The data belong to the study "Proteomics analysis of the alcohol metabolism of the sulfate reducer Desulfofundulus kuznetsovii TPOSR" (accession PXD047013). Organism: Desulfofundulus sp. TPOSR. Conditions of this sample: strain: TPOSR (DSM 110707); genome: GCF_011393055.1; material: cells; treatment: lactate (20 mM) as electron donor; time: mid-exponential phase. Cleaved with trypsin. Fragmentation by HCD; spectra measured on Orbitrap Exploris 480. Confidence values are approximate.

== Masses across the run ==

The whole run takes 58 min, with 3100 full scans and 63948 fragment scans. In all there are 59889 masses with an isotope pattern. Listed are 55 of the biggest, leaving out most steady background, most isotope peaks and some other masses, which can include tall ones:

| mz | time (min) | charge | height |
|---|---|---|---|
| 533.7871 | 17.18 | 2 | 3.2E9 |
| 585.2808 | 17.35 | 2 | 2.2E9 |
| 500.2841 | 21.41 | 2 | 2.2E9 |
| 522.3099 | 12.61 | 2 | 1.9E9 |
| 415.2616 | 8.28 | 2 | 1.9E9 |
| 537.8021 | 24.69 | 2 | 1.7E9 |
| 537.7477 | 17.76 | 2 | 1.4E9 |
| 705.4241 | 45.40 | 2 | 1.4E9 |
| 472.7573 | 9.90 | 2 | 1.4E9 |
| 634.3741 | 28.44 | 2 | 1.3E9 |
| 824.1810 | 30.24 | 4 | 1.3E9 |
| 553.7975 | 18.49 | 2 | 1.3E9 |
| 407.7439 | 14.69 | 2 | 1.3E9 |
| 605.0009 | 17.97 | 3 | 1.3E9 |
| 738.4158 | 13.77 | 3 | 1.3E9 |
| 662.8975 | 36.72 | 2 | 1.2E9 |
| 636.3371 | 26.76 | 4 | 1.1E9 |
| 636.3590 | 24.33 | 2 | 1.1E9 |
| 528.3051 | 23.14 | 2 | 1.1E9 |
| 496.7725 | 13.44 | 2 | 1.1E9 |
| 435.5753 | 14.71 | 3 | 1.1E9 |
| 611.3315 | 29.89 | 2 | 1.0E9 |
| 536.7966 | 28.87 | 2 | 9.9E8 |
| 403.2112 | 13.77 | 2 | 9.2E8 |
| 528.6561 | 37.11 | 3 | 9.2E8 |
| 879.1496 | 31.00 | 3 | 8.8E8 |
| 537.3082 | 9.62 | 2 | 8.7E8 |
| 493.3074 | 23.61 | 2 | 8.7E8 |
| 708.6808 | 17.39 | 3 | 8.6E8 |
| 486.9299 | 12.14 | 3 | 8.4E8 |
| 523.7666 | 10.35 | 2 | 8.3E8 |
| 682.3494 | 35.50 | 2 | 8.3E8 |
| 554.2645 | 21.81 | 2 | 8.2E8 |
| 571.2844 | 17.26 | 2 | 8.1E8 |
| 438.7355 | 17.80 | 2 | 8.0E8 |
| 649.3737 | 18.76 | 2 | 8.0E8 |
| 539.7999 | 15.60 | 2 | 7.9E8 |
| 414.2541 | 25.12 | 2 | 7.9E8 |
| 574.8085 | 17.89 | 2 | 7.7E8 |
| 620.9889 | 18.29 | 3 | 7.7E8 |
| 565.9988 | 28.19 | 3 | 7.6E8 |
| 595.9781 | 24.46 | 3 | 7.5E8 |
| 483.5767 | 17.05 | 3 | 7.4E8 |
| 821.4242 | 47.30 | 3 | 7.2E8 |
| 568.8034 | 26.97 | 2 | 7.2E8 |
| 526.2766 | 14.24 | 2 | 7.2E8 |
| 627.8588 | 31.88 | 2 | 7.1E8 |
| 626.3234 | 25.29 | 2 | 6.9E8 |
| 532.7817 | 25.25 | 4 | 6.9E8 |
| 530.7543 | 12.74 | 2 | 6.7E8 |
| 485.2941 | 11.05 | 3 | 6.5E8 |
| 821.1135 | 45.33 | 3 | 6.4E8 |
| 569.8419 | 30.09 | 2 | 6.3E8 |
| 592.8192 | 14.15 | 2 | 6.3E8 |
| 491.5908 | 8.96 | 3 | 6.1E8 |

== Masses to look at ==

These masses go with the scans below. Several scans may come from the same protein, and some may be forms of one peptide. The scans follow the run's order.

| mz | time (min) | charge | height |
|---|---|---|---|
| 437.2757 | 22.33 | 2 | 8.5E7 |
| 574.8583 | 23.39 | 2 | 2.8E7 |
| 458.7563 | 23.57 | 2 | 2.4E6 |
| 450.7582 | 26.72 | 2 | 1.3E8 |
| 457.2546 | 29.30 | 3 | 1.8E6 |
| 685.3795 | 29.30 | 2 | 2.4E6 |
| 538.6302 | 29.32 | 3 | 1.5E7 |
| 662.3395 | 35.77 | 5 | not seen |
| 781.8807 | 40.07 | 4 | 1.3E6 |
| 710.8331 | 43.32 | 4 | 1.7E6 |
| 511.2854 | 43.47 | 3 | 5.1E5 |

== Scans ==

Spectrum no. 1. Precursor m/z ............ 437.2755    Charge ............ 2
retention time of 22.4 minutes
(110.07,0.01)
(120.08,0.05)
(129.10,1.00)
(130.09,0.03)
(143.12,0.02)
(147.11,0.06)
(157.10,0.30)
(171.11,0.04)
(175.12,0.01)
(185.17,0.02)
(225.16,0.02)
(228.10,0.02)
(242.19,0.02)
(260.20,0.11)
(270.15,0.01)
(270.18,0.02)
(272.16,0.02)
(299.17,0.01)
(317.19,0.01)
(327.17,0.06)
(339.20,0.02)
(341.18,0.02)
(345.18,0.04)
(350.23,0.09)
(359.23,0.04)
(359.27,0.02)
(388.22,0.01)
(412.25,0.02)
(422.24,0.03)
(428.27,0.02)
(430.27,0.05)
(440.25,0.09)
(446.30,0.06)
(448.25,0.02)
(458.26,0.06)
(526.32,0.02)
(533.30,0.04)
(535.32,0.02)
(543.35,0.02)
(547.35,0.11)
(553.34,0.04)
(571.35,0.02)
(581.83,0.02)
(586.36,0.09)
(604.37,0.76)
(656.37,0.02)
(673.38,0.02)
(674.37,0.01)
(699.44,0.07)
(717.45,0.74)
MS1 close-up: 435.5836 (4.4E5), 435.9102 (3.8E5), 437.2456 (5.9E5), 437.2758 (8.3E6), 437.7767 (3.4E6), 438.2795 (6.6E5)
Putative peptide: GVLGTSVLK - almost certain
Interpreted peaks: 129.10: a(2), 130.09: y(1)-NH3, 143.12: internal LG-CO, 147.11: y(1), 157.10: b(2), 171.11: internal LG, 242.19: a(3), 260.20: y(2), 270.18: b(3), 272.16: internal LGT, 345.18: internal GTSV, 350.23: y(7)-H2O(2+), 359.23: y(7)(2+), 428.27: parent-H2O(2+), 446.30: y(4), 547.35: y(5), 586.36: y(6)-H2O, 604.37: y(6), 699.44: y(7)-H2O, 717.45: y(7)

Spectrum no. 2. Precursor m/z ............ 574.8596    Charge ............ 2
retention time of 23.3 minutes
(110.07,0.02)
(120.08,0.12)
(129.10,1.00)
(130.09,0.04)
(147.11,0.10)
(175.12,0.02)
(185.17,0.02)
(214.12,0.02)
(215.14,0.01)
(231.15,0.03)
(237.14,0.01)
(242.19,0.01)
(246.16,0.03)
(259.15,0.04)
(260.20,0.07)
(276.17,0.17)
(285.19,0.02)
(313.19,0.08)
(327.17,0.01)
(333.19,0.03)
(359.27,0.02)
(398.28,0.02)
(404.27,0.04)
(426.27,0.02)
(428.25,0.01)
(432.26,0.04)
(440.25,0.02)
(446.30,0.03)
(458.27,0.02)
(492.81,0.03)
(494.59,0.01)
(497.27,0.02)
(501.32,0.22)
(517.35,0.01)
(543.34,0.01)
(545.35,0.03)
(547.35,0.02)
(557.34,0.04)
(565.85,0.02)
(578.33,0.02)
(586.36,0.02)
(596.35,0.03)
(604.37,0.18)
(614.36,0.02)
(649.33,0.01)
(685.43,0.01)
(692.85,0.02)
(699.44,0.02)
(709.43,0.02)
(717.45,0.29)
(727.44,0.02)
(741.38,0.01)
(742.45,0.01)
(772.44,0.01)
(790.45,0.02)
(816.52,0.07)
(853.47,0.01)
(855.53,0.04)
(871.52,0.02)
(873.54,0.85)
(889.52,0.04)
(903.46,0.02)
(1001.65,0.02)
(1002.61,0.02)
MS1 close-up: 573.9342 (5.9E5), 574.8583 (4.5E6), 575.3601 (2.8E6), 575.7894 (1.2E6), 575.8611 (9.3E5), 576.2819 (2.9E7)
Compared with scan 1, the neutral mass is about 275.17 Da heavier. The peaks in common include that scan's y(1), y(2), y(4), y(5), y(6) and y(7). Shifted by that mass: scan 1's b(2) to 432.26 (b(4) here), b(3) to 545.35 (b(5) here).
Putative peptide: FKGVLGTSVLK - almost certain
Interpreted peaks: 120.08: F immonium, 129.10: y(1)-H2O, 130.09: y(1)-NH3, 147.11: y(1), 242.19: y(2)-H2O, 259.15: b(2)-NH3, 260.20: y(2), 276.17: b(2), 285.19: internal KGV, 333.19: b(3), 359.27: y(3), 398.28: internal KGVL, 404.27: a(4), 432.26: b(4), 446.30: y(4), 492.81: y(10)-NH3(2+), 501.32: y(10)(2+), 517.35: a(5), 545.35: b(5), 547.35: y(5), 565.85: parent-H2O(2+), 586.36: y(6)-H2O, 604.37: y(6), 699.44: y(7)-H2O, 717.45: y(7), 772.44: b(8)-H2O, 790.45: b(8), 816.52: y(8), 855.53: y(9)-H2O, 873.54: y(9), 889.52: b(9), 1001.65: y(10)

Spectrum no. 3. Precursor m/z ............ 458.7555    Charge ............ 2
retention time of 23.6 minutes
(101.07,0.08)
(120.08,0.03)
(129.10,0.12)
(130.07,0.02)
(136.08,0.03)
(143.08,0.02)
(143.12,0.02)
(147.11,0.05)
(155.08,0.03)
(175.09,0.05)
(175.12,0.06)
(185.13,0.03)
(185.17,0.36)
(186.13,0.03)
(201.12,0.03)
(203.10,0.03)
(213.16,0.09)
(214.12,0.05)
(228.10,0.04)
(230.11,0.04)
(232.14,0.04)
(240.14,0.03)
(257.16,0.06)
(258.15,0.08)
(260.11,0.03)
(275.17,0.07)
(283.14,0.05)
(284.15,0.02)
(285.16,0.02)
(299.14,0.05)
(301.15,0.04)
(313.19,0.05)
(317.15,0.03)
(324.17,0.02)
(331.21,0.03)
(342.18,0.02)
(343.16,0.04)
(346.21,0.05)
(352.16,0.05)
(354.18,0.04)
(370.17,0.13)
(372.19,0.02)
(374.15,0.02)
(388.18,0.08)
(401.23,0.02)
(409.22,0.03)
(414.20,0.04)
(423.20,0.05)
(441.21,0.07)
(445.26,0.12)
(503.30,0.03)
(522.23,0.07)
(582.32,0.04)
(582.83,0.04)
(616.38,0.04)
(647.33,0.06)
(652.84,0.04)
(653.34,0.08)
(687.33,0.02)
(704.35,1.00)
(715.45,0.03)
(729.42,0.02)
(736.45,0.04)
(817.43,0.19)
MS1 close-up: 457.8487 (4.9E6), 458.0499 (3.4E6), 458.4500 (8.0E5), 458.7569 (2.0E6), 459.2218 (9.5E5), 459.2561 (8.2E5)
Putative peptide: VLGW(+15.99)NVGR - highly likely
Interpreted peaks: 175.12: y(1), 185.17: a(2), 186.13: internal NV-CO, 213.16: b(2), 214.12: internal NV, 232.14: y(2), 260.11: internal GW(+15.99), 324.17: y(5)(2+), 331.21: y(3), 374.15: internal GW(+15.99)N, 409.22: y(7)(2+), 445.26: y(4), 647.33: y(5), 687.33: y(6)-NH3, 704.35: y(6), 817.43: y(7)

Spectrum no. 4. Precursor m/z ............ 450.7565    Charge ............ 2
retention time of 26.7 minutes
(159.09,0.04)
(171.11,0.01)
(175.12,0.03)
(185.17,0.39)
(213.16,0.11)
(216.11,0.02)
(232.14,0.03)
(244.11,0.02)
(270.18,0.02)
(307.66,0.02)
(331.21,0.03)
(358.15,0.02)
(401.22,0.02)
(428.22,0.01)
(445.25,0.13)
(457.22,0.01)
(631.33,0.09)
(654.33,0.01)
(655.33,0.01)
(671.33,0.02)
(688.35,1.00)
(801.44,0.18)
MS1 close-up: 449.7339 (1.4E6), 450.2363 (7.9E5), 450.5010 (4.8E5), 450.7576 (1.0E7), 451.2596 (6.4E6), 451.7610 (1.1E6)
Relative to scan 3, this peptide measures about 16.00 Da lighter. The peaks in common include scan 3's b(2), y(1), y(2), y(3) and y(4). Moved by the same mass, divided by the ion's charge: scan 3's y(5) to 631.33, y(6) to 688.35, y(7) to 801.44, y(7)(2+) to 401.22.
Putative peptide: VLGWNVGR - almost certain
Interpreted peaks: 159.09: W immonium, 171.11: internal LG, 175.12: y(1), 185.17: a(2), 213.16: b(2), 216.11: internal GW-CO, 232.14: y(2), 244.11: internal GW, 270.18: b(3), 307.66: y(5)-NH3(2+), 331.21: y(3), 358.15: internal GWN, 401.22: y(7)(2+), 445.25: y(4), 457.22: internal GWNV, 631.33: y(5), 671.33: y(6)-NH3, 688.35: y(6), 801.44: y(7)

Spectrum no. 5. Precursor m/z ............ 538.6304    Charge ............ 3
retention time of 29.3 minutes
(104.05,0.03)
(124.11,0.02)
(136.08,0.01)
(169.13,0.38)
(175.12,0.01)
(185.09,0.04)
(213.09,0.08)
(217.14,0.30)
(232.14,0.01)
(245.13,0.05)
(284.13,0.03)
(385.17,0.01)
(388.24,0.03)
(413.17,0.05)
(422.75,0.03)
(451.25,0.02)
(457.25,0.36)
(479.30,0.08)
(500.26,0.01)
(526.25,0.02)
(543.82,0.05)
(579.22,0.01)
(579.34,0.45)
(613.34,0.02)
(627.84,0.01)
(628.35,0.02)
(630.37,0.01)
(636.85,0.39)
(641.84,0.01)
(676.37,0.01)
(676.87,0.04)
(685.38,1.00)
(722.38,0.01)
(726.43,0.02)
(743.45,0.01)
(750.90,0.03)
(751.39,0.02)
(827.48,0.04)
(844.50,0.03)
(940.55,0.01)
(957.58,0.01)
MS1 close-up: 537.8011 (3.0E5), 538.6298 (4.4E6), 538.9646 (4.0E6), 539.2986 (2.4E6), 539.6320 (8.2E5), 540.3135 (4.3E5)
Putative peptide: LMPDAEITIIERGR - almost certain
Interpreted peaks: 104.05: M immonium, 175.12: y(1), 185.09: internal PD-CO, 213.09: internal PD, 217.14: a(2), 232.14: y(2), 245.13: b(2), 284.13: internal PDA, 388.24: y(3), 413.17: internal PDAE, 422.75: y(7)(2+), 457.25: y(12)(3+), 479.30: y(8)(2+), 500.26: y(4)-NH3, 526.25: internal PDAEI, 543.82: y(9)(2+), 579.34: y(10)(2+), 613.34: y(5)-NH3, 627.84: y(11)-H2O(2+), 630.37: y(5), 636.85: y(11)(2+), 676.37: y(12)-H2O(2+), 676.87: y(12)-NH3(2+), 685.38: y(12)(2+), 726.43: y(6)-NH3, 743.45: y(6), 750.90: y(13)(2+), 827.48: y(7)-NH3, 844.50: y(7), 940.55: y(8)-NH3, 957.58: y(8)

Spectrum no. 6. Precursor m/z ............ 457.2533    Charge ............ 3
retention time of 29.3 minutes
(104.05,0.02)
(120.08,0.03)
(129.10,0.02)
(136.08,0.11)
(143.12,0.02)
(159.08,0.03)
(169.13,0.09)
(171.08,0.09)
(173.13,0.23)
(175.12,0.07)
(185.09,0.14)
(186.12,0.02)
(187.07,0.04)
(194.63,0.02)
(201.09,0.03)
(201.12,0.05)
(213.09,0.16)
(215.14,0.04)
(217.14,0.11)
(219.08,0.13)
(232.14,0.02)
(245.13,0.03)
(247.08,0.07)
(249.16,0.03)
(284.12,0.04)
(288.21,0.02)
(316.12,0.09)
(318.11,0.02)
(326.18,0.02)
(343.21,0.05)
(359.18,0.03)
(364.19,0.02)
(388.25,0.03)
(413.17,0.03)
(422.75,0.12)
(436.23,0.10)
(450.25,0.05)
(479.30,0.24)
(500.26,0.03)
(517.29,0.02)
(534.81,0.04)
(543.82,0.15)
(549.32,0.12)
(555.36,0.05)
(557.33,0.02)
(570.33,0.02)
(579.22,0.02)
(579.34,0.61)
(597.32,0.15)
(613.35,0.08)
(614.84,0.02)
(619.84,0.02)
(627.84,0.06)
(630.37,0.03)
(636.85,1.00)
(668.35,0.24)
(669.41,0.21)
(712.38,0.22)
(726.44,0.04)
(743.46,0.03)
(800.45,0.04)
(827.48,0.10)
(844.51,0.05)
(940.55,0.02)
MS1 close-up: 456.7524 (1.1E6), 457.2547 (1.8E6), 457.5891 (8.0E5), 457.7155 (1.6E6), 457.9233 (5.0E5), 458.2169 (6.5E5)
Relative to scan 5, this peptide measures about 244.13 Da lighter. The two peak together, so the shorter may have broken off the longer in the ion source. Shared peaks include scan 5's y(5), y(6), y(7), y(7)(2+), y(8)(2+), y(9)(2+), y(10)(2+) and y(11)(2+).
Putative peptide: PDAEITIIERGR - almost certain
Interpreted peaks: 159.08: internal DA-CO, 175.12: y(1), 185.09: a(2), 187.07: internal DA, 194.63: y(3)(2+), 201.09: internal AE, 213.09: b(2), 215.14: internal IT, 232.14: y(2), 284.12: b(3), 316.12: internal DAE, 388.25: y(3), 413.17: b(4), 422.75: y(7)(2+), 479.30: y(8)(2+), 500.26: y(4)-NH3, 517.29: y(4), 534.81: y(9)-H2O(2+), 543.82: y(9)(2+), 570.33: y(10)-H2O(2+), 579.34: y(10)(2+), 613.35: y(5)-NH3, 627.84: y(11)-H2O(2+), 630.37: y(5), 636.85: y(11)(2+), 743.46: y(6), 827.48: y(7)-NH3, 844.51: y(7), 940.55: y(8)-NH3

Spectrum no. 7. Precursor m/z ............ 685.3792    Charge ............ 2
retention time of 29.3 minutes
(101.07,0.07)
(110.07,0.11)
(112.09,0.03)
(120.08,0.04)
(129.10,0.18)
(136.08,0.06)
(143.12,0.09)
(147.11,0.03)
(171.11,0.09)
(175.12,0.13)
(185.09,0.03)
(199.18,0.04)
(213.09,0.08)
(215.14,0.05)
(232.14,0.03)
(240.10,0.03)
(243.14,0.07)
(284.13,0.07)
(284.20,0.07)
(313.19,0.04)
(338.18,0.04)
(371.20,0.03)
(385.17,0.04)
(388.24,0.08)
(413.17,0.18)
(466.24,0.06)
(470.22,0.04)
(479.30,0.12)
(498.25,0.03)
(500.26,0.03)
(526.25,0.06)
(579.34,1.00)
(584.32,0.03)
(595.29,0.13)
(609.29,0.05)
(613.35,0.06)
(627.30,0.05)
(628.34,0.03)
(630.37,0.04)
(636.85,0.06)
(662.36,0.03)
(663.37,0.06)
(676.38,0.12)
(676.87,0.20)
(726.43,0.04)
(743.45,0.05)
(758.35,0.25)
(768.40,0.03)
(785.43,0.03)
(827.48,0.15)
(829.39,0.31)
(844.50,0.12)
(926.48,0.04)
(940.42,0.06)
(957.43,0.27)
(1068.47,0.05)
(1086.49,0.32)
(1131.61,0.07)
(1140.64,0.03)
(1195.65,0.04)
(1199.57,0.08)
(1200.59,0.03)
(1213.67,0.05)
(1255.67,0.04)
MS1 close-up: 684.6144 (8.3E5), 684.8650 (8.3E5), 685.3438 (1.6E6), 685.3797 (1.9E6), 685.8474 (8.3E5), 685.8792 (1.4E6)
Same neutral mass as scan 6, in a different charge state and at about the same time. Recurring here: scan 6's y(2), y(3), y(5), y(6), y(7), y(8)(2+), y(10)(2+) and y(11)(2+).
Putative peptide: PDAEITIIERGR - almost certain
Interpreted peaks: 112.09: R-NH3 immonium, 175.12: y(1), 185.09: a(2), 213.09: b(2), 215.14: internal IT, 232.14: y(2), 243.14: internal EI, 284.13: b(3), 385.17: a(4), 388.24: y(3), 413.17: b(4), 479.30: y(8)(2+), 498.25: a(5), 500.26: y(4)-NH3, 526.25: b(5), 579.34: y(10)(2+), 609.29: b(6)-H2O, 613.35: y(5)-NH3, 627.30: b(6), 628.34: y(11)-NH3(2+), 630.37: y(5), 636.85: y(11)(2+), 676.38: parent-H2O(2+), 676.87: parent-NH3(2+), 726.43: y(6)-NH3, 743.45: y(6), 827.48: y(7)-NH3, 844.50: y(7), 1140.64: y(10)-NH3, 1195.65: b(11), 1255.67: y(11)-NH3

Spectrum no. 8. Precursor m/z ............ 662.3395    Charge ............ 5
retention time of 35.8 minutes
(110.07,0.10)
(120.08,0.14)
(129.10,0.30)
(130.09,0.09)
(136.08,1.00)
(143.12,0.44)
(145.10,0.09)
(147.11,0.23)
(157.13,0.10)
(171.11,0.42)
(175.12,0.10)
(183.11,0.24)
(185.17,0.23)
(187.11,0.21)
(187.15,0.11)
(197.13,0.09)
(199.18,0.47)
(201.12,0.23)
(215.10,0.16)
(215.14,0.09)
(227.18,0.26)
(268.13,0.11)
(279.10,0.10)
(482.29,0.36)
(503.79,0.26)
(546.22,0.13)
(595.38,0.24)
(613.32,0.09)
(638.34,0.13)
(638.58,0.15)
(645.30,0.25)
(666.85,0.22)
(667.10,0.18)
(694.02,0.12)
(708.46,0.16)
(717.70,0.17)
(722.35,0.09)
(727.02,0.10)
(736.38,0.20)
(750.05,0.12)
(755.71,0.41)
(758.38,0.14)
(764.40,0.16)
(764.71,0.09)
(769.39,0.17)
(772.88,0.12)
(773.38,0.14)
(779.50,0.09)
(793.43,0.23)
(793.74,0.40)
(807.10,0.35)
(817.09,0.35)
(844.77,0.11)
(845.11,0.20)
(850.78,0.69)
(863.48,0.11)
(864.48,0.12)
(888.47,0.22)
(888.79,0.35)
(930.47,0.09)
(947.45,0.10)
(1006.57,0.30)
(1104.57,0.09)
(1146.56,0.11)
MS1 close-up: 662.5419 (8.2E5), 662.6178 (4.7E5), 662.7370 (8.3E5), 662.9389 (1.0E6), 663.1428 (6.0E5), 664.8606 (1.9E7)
Putative peptide: D(-18.01)LGYDVITAINATHDRTHYYPGHDNLLIK - less likely or DLGYD(-18.01)VITAINATHDRTHYYPGHDNLLIK - less likely
The doubt is over which residue is modified.
Interpreted peaks for the first candidate: 110.07: H immonium, 129.10: y(1)-H2O, 130.09: y(1)-NH3, 136.08: Y immonium, 147.11: y(1), 183.11: a(2), 187.15: y(3)(2+), 268.13: b(3), 503.79: y(9)(2+), 546.22: b(5), 645.30: b(6), 666.85: y(11)(2+), 694.02: y(17)(3+), 717.70: y(18)(3+), 755.71: y(19)(3+), 758.38: b(7), 817.09: y(21)(3+), 850.78: y(22)(3+), 888.47: y(23)(3+), 930.47: b(9), 1006.57: y(9)

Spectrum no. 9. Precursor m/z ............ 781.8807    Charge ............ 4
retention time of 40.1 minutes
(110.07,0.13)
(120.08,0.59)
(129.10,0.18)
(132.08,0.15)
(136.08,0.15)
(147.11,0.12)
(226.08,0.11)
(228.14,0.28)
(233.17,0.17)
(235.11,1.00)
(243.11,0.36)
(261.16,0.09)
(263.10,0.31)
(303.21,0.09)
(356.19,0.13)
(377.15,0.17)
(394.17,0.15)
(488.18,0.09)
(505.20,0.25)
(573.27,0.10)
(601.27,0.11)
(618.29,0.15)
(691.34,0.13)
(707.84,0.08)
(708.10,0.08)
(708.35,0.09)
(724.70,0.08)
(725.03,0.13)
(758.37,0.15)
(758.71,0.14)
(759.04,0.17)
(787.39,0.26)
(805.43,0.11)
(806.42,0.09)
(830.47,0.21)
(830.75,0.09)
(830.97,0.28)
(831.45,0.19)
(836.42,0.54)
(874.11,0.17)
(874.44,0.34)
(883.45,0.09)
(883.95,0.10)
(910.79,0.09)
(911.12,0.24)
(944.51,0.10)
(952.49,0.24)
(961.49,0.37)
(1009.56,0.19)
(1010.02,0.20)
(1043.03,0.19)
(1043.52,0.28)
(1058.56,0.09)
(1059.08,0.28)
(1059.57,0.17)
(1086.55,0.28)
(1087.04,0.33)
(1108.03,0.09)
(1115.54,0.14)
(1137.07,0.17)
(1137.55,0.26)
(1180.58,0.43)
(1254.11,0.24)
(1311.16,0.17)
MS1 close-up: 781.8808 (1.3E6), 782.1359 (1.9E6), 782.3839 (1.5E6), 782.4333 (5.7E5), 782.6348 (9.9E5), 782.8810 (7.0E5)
Putative peptide: unassigned

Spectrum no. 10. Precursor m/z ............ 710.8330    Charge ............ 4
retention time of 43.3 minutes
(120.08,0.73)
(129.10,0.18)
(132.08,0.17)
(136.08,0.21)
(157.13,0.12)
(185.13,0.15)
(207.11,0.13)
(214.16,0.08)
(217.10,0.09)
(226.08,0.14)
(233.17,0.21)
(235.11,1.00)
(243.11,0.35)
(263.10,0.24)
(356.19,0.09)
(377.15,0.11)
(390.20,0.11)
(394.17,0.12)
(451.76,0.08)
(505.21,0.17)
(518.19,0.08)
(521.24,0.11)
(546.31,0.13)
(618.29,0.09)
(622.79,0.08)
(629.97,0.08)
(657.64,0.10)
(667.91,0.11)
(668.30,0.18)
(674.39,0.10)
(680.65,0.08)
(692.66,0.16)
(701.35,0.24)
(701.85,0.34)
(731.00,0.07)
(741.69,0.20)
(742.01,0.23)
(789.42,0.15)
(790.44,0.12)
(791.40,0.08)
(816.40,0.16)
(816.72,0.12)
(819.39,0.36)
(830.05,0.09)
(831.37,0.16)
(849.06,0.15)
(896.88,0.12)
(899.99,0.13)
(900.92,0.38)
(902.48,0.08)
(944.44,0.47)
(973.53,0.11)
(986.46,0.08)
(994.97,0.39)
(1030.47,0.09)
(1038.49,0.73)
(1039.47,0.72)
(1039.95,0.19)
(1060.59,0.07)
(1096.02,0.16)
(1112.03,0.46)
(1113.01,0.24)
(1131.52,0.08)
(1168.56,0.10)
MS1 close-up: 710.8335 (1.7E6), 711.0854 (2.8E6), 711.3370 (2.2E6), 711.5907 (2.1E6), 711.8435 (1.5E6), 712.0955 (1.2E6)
Putative peptide: DFNQLFATSYGVIRDEHYFM(+15.99)NEK - about even or DFNQLFATSYGVIRDEH(+15.99)YFMNEK - less likely
The doubt is over which residue is modified.
Interpreted peaks for the first candidate: 120.08: F immonium, 129.10: y(1)-H2O, 136.08: Y immonium, 235.11: a(2), 263.10: b(2), 356.19: internal NQL, 377.15: b(3), 390.20: y(3), 505.21: b(4), 618.29: b(5), 692.66: y(17)(3+), 741.69: y(18)(3+), 1038.49: y(17)(2+), 1112.03: y(18)(2+), 1168.56: y(19)(2+)

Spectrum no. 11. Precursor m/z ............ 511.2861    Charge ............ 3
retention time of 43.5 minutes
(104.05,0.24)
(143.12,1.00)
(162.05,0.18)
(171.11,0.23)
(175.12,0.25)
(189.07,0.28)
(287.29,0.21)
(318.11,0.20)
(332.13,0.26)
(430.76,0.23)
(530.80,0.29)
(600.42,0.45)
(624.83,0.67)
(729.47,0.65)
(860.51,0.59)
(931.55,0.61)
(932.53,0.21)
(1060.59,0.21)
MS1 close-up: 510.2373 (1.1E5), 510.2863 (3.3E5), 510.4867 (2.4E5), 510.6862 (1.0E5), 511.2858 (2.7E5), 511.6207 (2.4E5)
Putative peptide: GLIGMEAMEALLKR - almost certain
Interpreted peaks: 104.05: M immonium, 143.12: a(2), 171.11: b(2), 175.12: y(1), 189.07: internal GM, 318.11: internal GME, 430.76: y(7)(2+), 530.80: y(9)(2+), 600.42: y(5), 624.83: y(11)(2+), 729.47: y(6), 860.51: y(7), 931.55: y(8), 1060.59: y(9)

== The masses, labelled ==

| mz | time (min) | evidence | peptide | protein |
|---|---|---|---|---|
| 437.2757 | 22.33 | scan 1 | GVLGTSVLK | NADPH-dependent 2,4-dienoyl-CoA reductase, sulfur reductase (A0A1M6GIJ0) |
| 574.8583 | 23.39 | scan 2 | FKGVLGTSVLK | NADPH-dependent 2,4-dienoyl-CoA reductase, sulfur reductase (A0A1M6GIJ0) |
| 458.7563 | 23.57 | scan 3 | VLGW(+15.99)NVGR | NADPH-dependent 2,4-dienoyl-CoA reductase, sulfur reductase (A0A1M6GIJ0) |
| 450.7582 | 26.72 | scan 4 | VLGWNVGR | NADPH-dependent 2,4-dienoyl-CoA reductase, sulfur reductase (A0A1M6GIJ0) |
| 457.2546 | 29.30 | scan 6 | PDAEITIIERGR | NADPH-dependent 2,4-dienoyl-CoA reductase, sulfur reductase (A0A1M6GIJ0) |
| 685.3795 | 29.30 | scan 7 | PDAEITIIERGR | NADPH-dependent 2,4-dienoyl-CoA reductase, sulfur reductase (A0A1M6GIJ0) |
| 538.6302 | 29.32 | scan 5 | LMPDAEITIIERGR | NADPH-dependent 2,4-dienoyl-CoA reductase, sulfur reductase (A0A1M6GIJ0) |
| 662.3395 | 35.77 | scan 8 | D(-18.01)LGYDVITAINATHDRTHYYPGHDNLLIK (only a guess) | NADPH-dependent 2,4-dienoyl-CoA reductase, sulfur reductase (A0A1M6GIJ0), if the peptide is right |
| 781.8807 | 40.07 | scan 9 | not assigned | - |
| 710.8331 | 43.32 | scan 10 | DFNQLFATSYGVIRDEHYFM(+15.99)NEK (site uncertain) | NADPH-dependent 2,4-dienoyl-CoA reductase, sulfur reductase (A0A1M6GIJ0) |
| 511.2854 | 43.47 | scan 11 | GLIGMEAMEALLKR | NADPH-dependent 2,4-dienoyl-CoA reductase, sulfur reductase (A0A1M6GIJ0) |

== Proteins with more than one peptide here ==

- Scans 1, 2, 3, 4, 5, 6, 7, 10 and 11: 7 peptides of NADPH-dependent 2,4-dienoyl-CoA reductase, sulfur reductase (SAMN02745219_01747, A0A1M6GIJ0, Desulfofundulus thermosubterraneus). These scans cover residues 23-36, 55-77, 164-177 and 329-347 of its 559 residues. Scan 8 may belong here too.